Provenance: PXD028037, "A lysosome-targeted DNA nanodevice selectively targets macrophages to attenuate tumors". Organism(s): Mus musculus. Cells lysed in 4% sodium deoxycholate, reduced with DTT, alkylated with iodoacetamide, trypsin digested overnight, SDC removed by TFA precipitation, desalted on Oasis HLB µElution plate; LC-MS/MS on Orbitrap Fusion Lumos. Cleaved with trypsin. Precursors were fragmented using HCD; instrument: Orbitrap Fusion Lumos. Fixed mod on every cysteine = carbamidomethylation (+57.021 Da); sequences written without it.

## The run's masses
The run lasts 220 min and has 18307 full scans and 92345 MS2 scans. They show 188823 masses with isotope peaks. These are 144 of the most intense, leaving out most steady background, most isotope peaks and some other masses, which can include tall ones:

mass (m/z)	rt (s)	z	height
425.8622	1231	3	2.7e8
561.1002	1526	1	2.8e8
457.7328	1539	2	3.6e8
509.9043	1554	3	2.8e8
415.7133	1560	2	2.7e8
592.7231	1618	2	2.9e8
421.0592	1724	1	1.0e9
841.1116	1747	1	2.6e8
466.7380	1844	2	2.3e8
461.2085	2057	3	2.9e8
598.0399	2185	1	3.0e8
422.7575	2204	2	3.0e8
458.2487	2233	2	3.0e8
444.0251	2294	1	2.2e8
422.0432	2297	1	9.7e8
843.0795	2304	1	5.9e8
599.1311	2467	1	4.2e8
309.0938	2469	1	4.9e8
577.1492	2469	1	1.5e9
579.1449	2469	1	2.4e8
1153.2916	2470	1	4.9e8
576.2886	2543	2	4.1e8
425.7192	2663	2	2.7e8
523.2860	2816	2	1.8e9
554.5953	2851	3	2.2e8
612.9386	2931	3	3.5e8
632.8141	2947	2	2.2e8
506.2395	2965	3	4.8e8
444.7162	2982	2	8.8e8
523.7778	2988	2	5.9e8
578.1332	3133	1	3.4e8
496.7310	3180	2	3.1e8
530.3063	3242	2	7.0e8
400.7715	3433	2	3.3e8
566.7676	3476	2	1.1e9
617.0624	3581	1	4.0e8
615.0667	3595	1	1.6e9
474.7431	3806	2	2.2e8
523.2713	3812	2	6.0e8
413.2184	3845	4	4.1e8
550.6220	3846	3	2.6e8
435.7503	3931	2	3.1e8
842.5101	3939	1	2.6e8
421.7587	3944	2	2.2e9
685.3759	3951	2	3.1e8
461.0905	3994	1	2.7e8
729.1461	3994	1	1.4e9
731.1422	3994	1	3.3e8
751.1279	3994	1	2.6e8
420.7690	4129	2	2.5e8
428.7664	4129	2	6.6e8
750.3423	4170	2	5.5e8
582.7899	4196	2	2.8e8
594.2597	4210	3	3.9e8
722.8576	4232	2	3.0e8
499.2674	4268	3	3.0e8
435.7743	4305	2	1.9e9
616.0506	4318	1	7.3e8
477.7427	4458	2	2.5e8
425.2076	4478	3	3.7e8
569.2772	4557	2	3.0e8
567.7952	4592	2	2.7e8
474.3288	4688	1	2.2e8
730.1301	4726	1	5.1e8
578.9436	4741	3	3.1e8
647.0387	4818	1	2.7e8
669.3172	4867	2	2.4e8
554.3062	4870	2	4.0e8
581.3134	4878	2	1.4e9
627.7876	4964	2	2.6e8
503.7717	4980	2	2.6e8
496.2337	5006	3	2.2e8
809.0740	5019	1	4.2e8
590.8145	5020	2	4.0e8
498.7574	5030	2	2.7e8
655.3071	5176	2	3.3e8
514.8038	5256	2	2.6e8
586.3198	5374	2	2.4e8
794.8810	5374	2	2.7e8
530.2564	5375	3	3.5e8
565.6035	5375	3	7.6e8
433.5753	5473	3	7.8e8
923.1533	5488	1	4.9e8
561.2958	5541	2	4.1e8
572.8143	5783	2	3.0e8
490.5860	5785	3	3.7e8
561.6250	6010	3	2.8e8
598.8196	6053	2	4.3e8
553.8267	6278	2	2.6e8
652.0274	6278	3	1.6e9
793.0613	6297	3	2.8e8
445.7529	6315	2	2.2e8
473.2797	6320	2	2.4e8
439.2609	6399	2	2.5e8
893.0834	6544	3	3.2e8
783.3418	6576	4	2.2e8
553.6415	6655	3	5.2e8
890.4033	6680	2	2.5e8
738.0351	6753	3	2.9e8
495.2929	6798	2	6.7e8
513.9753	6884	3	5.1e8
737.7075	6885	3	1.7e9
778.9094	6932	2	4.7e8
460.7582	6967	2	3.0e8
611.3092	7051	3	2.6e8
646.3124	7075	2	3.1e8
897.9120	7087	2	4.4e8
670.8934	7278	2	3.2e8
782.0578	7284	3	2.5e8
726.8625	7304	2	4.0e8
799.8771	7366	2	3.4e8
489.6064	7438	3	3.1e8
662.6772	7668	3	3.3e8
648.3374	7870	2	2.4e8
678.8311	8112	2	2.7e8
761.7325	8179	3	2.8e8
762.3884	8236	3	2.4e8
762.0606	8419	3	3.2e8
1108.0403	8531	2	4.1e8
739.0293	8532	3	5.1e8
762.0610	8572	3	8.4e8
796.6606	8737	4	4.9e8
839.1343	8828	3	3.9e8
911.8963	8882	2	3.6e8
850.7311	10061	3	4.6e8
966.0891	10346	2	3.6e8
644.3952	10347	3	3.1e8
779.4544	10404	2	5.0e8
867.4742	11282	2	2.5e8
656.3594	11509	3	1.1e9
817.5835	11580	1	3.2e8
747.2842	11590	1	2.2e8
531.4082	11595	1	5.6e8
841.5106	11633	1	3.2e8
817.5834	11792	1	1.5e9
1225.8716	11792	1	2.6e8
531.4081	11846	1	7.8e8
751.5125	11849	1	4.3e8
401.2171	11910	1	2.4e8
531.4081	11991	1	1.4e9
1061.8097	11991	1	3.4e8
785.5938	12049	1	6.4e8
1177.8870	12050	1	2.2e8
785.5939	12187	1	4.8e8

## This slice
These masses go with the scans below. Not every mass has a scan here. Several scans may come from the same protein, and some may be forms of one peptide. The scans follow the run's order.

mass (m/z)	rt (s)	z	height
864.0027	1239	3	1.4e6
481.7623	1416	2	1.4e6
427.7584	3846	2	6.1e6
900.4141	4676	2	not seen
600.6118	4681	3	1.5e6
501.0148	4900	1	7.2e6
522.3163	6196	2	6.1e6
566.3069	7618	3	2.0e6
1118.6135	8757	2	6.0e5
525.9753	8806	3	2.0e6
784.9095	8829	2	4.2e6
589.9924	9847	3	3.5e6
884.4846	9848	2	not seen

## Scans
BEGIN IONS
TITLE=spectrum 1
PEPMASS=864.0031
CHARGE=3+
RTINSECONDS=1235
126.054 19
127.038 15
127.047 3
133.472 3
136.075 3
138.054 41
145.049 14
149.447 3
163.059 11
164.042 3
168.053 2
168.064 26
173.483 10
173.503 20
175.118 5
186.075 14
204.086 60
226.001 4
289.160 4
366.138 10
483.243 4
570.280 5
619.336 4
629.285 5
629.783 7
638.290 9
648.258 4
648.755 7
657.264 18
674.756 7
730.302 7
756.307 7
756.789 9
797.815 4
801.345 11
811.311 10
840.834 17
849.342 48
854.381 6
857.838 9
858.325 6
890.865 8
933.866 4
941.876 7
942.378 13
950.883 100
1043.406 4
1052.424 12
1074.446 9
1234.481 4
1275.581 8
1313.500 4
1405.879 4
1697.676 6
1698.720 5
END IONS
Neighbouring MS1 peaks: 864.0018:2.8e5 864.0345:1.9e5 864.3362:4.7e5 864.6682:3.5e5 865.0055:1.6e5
Candidate: SVYN[+892.3172]CSGEACSGHNR, probability 90%
Annotated peaks: 950.883 (Y1²⁺) | 204.086 (oxonium HexNAc) | 849.342 (Y0²⁺) | 138.054 (oxonium HexNAc fragment) | 168.064 (oxonium HexNAc-2H2O) | 186.075 (oxonium HexNAc-H2O) | 1052.424 (Y2²⁺) | 801.345 (y7) | 366.138 (oxonium HexHexNAc) | 1074.446 (y10) | 674.756 (y12²⁺) | 730.302 (y6) | 1697.676 (Y0) | 175.118 (y1) | 570.280 (y5) | 1234.481 (y11) | 483.243 (y4) | 289.160 (y2) | 136.075 (immonium Y)

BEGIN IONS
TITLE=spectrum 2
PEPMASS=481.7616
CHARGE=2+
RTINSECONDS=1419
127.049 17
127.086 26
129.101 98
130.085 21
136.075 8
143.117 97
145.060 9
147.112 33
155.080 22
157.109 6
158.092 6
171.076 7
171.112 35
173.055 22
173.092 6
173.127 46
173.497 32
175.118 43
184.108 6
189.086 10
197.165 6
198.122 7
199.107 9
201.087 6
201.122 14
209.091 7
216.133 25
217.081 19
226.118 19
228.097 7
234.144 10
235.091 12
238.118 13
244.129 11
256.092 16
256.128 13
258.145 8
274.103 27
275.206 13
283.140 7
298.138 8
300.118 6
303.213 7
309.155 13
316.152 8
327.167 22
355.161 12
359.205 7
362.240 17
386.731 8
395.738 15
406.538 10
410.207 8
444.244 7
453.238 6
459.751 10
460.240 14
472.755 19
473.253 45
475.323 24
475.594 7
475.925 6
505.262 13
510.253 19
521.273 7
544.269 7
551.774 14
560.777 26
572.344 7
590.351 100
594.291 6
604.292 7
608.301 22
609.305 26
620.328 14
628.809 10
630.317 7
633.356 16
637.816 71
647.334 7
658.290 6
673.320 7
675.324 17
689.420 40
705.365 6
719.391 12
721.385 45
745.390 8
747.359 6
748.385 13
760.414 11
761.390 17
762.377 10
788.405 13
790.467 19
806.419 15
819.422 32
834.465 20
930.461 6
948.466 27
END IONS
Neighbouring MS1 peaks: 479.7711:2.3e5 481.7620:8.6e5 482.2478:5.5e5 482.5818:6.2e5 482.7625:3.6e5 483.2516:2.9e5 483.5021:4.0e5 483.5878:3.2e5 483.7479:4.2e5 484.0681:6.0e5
Candidate: GDTVDLSKK, probability 99%
Annotated peaks: 590.351 (y5) | 129.101 (y1-H2O) | 473.253 (p-NH3²⁺) | 689.420 (y6) | 147.112 (y1) | 274.103 (b3) | 475.323 (y4) | 173.055 (b2) | 130.085 (y1-NH3) | 472.755 (p-H2O²⁺) | 790.467 (y7) | 362.240 (y3) | 256.092 (b3-H2O) | 395.738 (y7²⁺) | 275.206 (y2) | 355.161 (b4-H2O) | 145.060 (a2) | 386.731 (y7-H2O²⁺) | 316.152 (internal DTV) | 298.138 (internal DTV-H2O) | 444.244 (y8-H2O²⁺) | 572.344 (y5-H2O)

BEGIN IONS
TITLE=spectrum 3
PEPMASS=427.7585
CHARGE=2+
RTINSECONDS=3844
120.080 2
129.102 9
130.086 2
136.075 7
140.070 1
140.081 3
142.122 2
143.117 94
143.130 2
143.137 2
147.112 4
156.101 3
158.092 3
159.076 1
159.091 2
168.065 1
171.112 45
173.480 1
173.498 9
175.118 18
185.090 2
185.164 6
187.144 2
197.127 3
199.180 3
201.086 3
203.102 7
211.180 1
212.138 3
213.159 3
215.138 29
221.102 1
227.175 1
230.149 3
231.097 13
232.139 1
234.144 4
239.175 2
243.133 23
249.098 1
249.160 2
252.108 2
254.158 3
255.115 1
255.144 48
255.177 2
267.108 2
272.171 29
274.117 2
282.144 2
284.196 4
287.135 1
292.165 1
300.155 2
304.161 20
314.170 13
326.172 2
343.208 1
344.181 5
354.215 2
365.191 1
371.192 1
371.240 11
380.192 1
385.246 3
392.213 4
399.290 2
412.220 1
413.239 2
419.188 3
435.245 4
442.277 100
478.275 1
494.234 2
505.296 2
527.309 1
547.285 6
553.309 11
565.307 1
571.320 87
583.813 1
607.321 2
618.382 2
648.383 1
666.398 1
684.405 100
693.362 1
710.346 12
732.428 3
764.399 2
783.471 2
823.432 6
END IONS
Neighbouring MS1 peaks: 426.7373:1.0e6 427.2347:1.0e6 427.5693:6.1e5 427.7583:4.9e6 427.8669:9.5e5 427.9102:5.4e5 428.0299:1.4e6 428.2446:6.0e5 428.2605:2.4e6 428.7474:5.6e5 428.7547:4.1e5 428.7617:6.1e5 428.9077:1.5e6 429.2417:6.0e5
Candidate: AVLEAVPR, probability 99%
Annotated peaks: 442.277 (y4) | 684.405 (y6) | 143.117 (a2) | 571.320 (y5) | 255.144 (y2-NH3) | 171.112 (b2) | 272.171 (y2) | 215.138 (internal LE-CO) | 243.133 (internal LE) | 175.118 (y1) | 314.170 (internal LEA) | 371.240 (y3) | 553.309 (y5-H2O) | 185.164 (internal VL-CO) | 284.196 (b3) | 197.127 (internal VP) | 158.092 (y1-NH3) | 385.246 (a4) | 213.159 (internal VL) | 201.086 (internal EA) | 413.239 (b4) | 354.215 (y3-NH3) | 300.155 (internal EAV) | 282.144 (internal EAV-H2O) | 783.471 (y7) | 666.398 (y6-H2O)

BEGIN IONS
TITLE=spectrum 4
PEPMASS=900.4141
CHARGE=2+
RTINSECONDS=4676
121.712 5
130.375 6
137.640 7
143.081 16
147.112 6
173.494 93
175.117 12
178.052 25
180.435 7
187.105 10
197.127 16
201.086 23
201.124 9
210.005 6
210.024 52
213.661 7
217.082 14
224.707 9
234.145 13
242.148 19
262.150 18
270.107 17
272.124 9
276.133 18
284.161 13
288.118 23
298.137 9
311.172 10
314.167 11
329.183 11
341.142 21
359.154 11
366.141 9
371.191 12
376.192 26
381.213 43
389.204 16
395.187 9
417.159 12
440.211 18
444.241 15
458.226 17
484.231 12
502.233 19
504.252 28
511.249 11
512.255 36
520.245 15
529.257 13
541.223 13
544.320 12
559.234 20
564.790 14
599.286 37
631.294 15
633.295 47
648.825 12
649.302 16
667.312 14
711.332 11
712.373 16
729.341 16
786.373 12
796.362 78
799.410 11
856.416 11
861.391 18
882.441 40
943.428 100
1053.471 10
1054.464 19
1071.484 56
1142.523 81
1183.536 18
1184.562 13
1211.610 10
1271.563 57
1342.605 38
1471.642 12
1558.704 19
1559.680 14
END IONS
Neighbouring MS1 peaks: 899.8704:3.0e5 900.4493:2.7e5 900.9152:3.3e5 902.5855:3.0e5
Candidate: AAVSEAEAQFYEQNSR, probability 99%
Annotated peaks: 943.428 (y7) | 1142.523 (y9) | 796.362 (y6) | 1271.563 (y10) | 1071.484 (y8) | 633.295 (y5) | 1342.605 (y11) | 504.252 (y4) | 376.192 (y3) | 288.118 (internal SEA) | 201.086 (internal EA) | 1054.464 (y8-NH3) | 1558.704 (y13) | 242.148 (b3) | 276.133 (internal QF) | 262.150 (y2) | 440.211 (b5-H2O) | 270.107 (internal SEA-H2O) | 458.226 (b5) | 143.081 (b2) | 729.341 (b8) | 217.082 (internal SE) | 529.257 (b6) | 175.117 (y1) | 1471.642 (y12) | 417.159 (internal SEAE) | 711.332 (b8-H2O) | 511.249 (b6-H2O) | 329.183 (b4) | 1053.471 (y8-H2O) | 311.172 (b4-H2O) | 272.124 (internal AEA)

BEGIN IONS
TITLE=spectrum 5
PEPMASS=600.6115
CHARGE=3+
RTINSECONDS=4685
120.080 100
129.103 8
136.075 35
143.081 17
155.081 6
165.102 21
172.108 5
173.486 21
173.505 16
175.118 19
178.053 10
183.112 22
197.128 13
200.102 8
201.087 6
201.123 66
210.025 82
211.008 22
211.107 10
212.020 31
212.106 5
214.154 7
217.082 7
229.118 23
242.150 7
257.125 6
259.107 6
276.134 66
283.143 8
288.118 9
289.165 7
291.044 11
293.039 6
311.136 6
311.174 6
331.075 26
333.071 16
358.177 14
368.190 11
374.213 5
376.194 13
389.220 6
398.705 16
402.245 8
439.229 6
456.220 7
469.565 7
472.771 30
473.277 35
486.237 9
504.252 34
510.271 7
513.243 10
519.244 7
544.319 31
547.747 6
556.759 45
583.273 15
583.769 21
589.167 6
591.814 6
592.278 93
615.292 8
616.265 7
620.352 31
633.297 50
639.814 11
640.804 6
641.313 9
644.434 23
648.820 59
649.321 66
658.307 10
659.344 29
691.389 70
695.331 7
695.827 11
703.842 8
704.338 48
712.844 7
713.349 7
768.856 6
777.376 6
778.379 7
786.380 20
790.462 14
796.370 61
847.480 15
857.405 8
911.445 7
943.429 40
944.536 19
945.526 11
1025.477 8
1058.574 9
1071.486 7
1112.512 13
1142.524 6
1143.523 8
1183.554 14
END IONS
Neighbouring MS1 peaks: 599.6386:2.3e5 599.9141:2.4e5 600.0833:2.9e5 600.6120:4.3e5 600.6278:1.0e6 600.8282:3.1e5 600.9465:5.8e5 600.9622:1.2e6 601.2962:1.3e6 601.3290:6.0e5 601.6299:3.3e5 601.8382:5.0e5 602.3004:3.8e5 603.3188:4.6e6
Same neutral mass as scan 4, at another charge and at about the same time. Recurring here: that scan's y1, y3, y4, y5, y6, y7, y8 and y9.
Candidate: AAVSEAEAQFYEQNSR, probability 99%
Annotated peaks: 120.080 (immonium F) | 796.370 (y6) | 633.297 (y5) | 943.429 (y7) | 136.075 (immonium Y) | 504.252 (y4) | 175.118 (y1) | 143.081 (b2) | 376.194 (y3) | 658.307 (b7) | 486.237 (y4-H2O) | 288.118 (internal SEA) | 1143.523 (y9+i) | 857.405 (b9) | 615.292 (y5-H2O) | 242.150 (b3) | 616.265 (y5-NH3) | 1071.486 (y8) | 214.154 (a3) | 1142.524 (y9) | 311.174 (b4-H2O)
Apparently also in the isolation window: EVFQIASNDHDAAINR [z=3] - 229.118 (b2) | 402.245 (y3) | 544.319 (y5) | 659.344 (y6) | 1025.477 (y9) | 1112.512 (y10) | 1183.554 (y11)

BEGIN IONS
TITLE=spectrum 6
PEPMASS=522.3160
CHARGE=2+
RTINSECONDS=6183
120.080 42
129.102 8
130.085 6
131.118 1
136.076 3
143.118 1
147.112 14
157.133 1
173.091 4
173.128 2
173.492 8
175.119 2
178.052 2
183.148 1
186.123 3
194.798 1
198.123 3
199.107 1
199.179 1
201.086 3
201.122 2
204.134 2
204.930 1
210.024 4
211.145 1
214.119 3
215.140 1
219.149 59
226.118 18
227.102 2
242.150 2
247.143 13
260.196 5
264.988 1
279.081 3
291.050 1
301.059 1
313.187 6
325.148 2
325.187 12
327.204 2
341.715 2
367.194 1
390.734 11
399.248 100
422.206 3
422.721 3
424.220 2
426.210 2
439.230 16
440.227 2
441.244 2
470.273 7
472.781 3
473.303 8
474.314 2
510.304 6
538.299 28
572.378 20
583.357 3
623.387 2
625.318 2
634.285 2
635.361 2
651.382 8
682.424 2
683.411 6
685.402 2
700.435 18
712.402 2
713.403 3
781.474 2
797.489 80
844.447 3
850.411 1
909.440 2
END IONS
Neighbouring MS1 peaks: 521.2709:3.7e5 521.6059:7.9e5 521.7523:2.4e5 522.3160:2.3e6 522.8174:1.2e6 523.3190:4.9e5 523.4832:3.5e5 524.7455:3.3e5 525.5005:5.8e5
Candidate: VFPQVNVIK, probability 99%
Annotated peaks: 399.248 (y7²⁺) | 797.489 (y7) | 219.149 (a2) | 120.080 (immonium F) | 538.299 (internal PQVNV) | 572.378 (y5) | 700.435 (y6) | 226.118 (internal PQ) | 439.230 (internal PQVN) | 147.112 (y1) | 247.143 (b2) | 325.187 (internal PQV) | 390.734 (y7-NH3²⁺) | 129.102 (y1-H2O) | 473.303 (y4) | 651.382 (internal PQVNVI) | 130.085 (y1-NH3) | 313.187 (internal VNV) | 683.411 (y6-NH3) | 260.196 (y2) | 198.123 (internal PQ-CO) | 214.119 (internal VN) | 472.781 (y8²⁺) | 186.123 (internal VN-CO) | 441.244 (internal QVNV) | 327.204 (internal NVI)

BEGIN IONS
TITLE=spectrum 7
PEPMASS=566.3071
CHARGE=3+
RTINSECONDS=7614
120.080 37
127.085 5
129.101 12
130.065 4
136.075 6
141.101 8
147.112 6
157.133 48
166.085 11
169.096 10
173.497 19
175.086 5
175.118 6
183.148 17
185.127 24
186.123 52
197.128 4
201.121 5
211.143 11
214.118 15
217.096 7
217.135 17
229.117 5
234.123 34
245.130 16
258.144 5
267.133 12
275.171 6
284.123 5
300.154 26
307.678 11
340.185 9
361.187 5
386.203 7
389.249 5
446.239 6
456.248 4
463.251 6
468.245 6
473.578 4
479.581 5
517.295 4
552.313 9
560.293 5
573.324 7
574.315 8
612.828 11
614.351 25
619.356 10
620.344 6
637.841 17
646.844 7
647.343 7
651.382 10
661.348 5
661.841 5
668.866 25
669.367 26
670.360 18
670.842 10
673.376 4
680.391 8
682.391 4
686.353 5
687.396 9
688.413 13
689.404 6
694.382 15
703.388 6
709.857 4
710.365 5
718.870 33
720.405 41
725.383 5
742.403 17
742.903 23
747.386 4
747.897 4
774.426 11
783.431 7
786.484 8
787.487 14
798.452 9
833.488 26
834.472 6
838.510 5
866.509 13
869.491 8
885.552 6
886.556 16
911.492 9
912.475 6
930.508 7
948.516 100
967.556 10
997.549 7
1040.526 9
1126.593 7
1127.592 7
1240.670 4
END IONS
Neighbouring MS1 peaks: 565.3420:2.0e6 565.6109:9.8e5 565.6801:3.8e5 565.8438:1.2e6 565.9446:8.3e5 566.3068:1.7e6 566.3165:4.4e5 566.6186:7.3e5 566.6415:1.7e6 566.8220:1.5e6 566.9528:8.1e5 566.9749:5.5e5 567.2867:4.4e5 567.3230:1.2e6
Candidate: NVFPLEQAFVYNKK, probability 99%
Annotated peaks: 186.123 (a2) | 120.080 (immonium F) | 669.367 (y11²⁺+i) | 668.866 (y11²⁺) | 742.903 (y12²⁺+i) | 742.403 (y12²⁺) | 214.118 (b2) | 129.101 (y1-H2O) | 651.382 (y5) | 798.452 (y6) | 552.313 (y4) | 869.491 (y7) | 1127.592 (b10-H2O) | 1126.593 (y9) | 783.431 (y13-NH3²⁺) | 997.549 (y8) | 147.112 (y1) | 620.344 (y10²⁺) | 136.075 (immonium Y) | 560.293 (p-H2O³⁺) | 389.249 (y3) | 361.187 (b3)

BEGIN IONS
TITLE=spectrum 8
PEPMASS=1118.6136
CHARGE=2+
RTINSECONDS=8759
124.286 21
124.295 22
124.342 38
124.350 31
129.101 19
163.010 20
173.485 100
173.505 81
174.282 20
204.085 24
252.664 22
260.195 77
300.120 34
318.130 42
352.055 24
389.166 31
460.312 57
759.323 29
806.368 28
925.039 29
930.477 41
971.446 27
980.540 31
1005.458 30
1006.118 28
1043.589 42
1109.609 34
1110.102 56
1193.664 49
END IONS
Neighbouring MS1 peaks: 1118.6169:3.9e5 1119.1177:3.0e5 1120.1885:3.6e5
Candidate: STEAPLIIRPDSGNPLDTVLK, probability 90%
Annotated peaks: 260.195 (y2) | 460.312 (y4) | 1110.102 (p-NH3²⁺) | 1193.664 (b11) | 318.130 (b3) | 1043.589 (y10) | 930.477 (b18-H2O²⁺) | 1109.609 (p-H2O²⁺) | 300.120 (b3-H2O) | 389.166 (b4) | 129.101 (y1-H2O)

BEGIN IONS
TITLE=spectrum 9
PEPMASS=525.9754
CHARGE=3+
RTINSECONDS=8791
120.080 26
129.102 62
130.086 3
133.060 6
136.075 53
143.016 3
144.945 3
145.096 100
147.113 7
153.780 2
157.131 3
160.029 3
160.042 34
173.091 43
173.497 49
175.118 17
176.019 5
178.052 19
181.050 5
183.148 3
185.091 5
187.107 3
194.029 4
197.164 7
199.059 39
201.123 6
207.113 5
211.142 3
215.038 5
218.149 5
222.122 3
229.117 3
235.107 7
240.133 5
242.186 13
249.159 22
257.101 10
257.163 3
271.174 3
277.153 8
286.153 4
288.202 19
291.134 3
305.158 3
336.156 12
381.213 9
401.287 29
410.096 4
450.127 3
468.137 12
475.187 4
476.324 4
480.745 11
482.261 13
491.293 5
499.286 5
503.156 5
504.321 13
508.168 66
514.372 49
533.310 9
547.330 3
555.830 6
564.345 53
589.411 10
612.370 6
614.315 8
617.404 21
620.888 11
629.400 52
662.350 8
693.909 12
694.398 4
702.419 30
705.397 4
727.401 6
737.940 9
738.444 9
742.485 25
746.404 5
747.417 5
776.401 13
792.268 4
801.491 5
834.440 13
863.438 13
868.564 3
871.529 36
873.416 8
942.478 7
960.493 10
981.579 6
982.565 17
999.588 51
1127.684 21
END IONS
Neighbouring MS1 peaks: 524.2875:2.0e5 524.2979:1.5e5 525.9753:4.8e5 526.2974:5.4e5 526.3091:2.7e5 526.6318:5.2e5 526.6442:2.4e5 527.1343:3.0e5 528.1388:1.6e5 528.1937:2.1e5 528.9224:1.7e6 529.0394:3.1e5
Candidate: TAYLKQELDLLLR, probability 99%
Annotated peaks: 145.096 (a2) | 564.345 (y9²⁺) | 136.075 (immonium Y) | 629.400 (y5) | 999.588 (y8) | 514.372 (y4) | 173.091 (b2) | 871.529 (y7) | 702.419 (y11²⁺) | 401.287 (y3) | 742.485 (y6) | 249.159 (internal YL-CO) | 1127.684 (y9) | 288.202 (y2) | 175.118 (y1) | 982.565 (y8-NH3) | 834.440 (b7) | 242.186 (internal LK) | 336.156 (b3) | 693.909 (y11-NH3²⁺) | 620.888 (y10²⁺) | 738.444 (y12²⁺+i) | 533.310 (internal YLKQ) | 737.940 (y12²⁺) | 277.153 (internal YL) | 235.107 (internal AY) | 555.830 (y9-NH3²⁺) | 981.579 (y8-H2O) | 612.370 (y5-NH3) | 201.123 (internal LD-CO) | 207.113 (internal AY-CO) | 499.286 (internal LKQE) | 491.293 (y8-H2O²⁺) | 705.397 (b6) | 229.117 (internal LD) | 257.163 (internal KQ) | 271.174 (y2-NH3)

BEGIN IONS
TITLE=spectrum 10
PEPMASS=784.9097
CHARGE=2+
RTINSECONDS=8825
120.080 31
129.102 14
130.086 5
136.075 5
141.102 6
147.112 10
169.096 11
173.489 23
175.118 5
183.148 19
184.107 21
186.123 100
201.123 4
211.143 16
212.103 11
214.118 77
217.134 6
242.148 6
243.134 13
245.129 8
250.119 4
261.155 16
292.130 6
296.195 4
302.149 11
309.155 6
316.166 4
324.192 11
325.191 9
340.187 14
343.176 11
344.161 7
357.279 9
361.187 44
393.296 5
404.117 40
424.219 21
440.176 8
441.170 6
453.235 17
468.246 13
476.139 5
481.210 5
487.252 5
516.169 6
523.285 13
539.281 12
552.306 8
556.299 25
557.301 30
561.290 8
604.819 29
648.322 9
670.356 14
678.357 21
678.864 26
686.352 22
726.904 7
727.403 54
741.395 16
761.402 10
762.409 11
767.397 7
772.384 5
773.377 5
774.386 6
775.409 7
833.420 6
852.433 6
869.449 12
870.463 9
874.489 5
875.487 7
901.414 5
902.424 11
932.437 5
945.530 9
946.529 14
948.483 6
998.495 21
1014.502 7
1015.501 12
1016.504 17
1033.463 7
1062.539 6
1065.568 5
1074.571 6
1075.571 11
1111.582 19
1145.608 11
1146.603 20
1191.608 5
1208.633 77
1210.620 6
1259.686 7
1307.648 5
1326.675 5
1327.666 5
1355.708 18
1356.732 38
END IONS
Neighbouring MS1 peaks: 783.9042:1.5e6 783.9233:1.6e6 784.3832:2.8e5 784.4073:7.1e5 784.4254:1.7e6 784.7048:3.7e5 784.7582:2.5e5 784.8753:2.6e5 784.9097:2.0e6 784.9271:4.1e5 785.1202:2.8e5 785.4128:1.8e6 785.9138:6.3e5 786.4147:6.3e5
Against scan 7, this peptide measures about 128.09 Da lighter. Shared peaks include that scan's b2, b3 and y1. Moved by the same mass: that scan's y3 to 261.155 (y2 here), y4 to 424.219 (y3 here), y5 to 523.285 (y4 here), y6 to 670.356 (y5 here), y7 to 741.395 (y6 here).
Candidate: NVFPLEQAFVYNK, probability 99%
Annotated peaks: 186.123 (a2) | 1208.633 (y10) | 214.118 (b2) | 361.187 (b3) | 120.080 (immonium F) | 604.819 (y10²⁺) | 678.864 (y11²⁺+i) | 556.299 (y9²⁺) | 686.352 (internal PLEQAF) | 998.495 (y8) | 678.357 (y11²⁺) | 424.219 (y3) | 183.148 (internal PL-CO) | 1111.582 (y9) | 1355.708 (y11) | 211.143 (internal PL) | 261.155 (y2) | 741.395 (y6) | 340.187 (internal PLE) | 670.356 (y5) | 129.102 (y1-H2O) | 468.246 (internal PLEQ) | 243.134 (internal LE) | 523.285 (y4) | 869.449 (y7) | 539.281 (internal PLEQA) | 343.176 (b3-H2O) | 1145.608 (b10) | 147.112 (y1) | 245.129 (internal FP) | 344.161 (b3-NH3) | 852.433 (y7-NH3) | 217.134 (internal FP-CO) | 136.075 (immonium Y) | 1191.608 (y10-NH3) | 130.086 (y1-NH3) | 487.252 (internal FPLE)
Apparently also in the isolation window: NPPLAEALLSGDLEK [z=2] - 212.103 (b2) | 309.155 (b3) | 561.290 (y5) | 648.322 (y6) | 761.402 (y7) | 874.489 (y8) | 945.530 (y9) | 1074.571 (y10)

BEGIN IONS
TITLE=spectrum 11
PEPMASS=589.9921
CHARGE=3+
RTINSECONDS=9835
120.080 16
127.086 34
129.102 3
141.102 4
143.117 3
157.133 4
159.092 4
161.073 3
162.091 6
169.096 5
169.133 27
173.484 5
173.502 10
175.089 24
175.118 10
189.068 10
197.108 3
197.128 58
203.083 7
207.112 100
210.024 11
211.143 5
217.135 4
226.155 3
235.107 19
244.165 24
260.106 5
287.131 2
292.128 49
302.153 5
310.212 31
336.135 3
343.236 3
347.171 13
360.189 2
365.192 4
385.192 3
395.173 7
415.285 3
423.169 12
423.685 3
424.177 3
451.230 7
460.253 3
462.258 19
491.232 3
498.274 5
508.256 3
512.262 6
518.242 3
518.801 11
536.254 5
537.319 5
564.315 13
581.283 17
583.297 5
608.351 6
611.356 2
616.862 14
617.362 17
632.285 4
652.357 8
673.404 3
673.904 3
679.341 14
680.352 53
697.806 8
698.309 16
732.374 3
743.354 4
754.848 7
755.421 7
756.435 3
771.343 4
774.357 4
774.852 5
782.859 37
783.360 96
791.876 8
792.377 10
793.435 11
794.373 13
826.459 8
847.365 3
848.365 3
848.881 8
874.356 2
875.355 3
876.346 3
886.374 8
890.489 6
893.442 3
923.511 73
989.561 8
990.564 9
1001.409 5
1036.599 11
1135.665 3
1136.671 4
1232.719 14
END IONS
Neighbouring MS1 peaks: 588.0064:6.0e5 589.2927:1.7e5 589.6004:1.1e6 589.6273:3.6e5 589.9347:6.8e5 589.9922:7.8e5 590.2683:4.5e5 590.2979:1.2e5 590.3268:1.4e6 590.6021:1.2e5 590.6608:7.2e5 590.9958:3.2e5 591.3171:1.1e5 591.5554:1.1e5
Candidate: SFGMIPVLPAFAGHVPK, probability 99%
Annotated peaks: 207.112 (a2) | 923.511 (y9) | 292.128 (b3) | 310.212 (internal IPV) | 244.165 (y2) | 235.107 (b2) | 462.258 (y9²⁺) | 581.283 (internal PAFAGH) | 617.362 (y12²⁺+i) | 120.080 (immonium F) | 1232.719 (y12) | 616.862 (y12²⁺) | 347.171 (internal AFAG) | 423.169 (b4) | 518.801 (y10²⁺) | 1036.599 (y10) | 826.459 (y8) | 755.421 (y7) | 395.173 (a4) | 608.351 (y6) | 536.254 (b5) | 537.319 (y5) | 302.153 (internal GMI) | 365.192 (internal AGHV) | 1136.671 (y11+i) | 732.374 (b7) | 343.236 (y3) | 1135.665 (y11) | 508.256 (a5) | 518.242 (b5-H2O) | 673.904 (y13²⁺+i) | 129.102 (y1-H2O) | 673.404 (y13²⁺) | 226.155 (y2-H2O)

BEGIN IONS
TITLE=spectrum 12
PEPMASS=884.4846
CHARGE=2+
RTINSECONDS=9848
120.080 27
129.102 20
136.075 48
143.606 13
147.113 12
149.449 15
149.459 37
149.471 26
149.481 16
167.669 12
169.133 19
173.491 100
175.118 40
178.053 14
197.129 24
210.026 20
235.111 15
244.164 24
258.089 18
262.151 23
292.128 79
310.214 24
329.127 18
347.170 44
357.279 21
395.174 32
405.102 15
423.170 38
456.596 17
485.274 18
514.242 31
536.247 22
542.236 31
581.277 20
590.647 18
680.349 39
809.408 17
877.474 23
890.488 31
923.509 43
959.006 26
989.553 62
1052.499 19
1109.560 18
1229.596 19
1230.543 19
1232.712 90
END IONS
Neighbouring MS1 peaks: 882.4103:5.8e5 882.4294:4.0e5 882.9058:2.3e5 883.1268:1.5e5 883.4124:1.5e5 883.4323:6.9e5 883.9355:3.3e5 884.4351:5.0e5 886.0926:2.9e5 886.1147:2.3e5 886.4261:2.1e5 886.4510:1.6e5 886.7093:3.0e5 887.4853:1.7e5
Same neutral mass as scan 11, in a different charge state and at about the same time. Recurring here: scan 11's b2, b3, b4, b5, y2, y9 and y12.
Candidate: SFGMIPVLPAFAGHVPK, probability 90%
Annotated peaks: 1232.712 (y12) | 292.128 (b3) | 347.170 (internal AFAG) | 923.509 (y9) | 423.170 (b4) | 395.174 (a4) | 120.080 (immonium F) | 244.164 (y2) | 310.214 (internal IPV) | 536.247 (b5) | 129.102 (y1-H2O) | 235.111 (b2) | 147.113 (y1)

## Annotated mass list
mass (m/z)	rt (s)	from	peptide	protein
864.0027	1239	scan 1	SVYN[+892.3172]CSGEACSGHNR	Naglu
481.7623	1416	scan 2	GDTVDLSKK	Naglu
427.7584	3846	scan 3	AVLEAVPR	Naglu
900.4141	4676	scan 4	AAVSEAEAQFYEQNSR	Naglu
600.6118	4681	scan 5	AAVSEAEAQFYEQNSR	Naglu
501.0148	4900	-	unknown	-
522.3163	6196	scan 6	VFPQVNVIK	Naglu
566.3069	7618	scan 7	NVFPLEQAFVYNKK	Naglu
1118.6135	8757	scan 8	STEAPLIIRPDSGNPLDTVLK	Nampt
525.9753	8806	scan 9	TAYLKQELDLLLR	Naglu
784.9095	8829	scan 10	NVFPLEQAFVYNK	Naglu
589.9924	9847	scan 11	SFGMIPVLPAFAGHVPK	Naglu
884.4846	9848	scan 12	SFGMIPVLPAFAGHVPK	Naglu

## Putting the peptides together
- Scans 1, 2, 3, 4, 5, 6, 7, 9, 10, 11 and 12: 9 peptides of Alpha-N-acetylglucosaminidase (Naglu, O88325). These scans cover residues 233-249, 254-262, 366-373, 498-512, 579-591, 626-641, 698-711 and 719-727 of its 739 residues.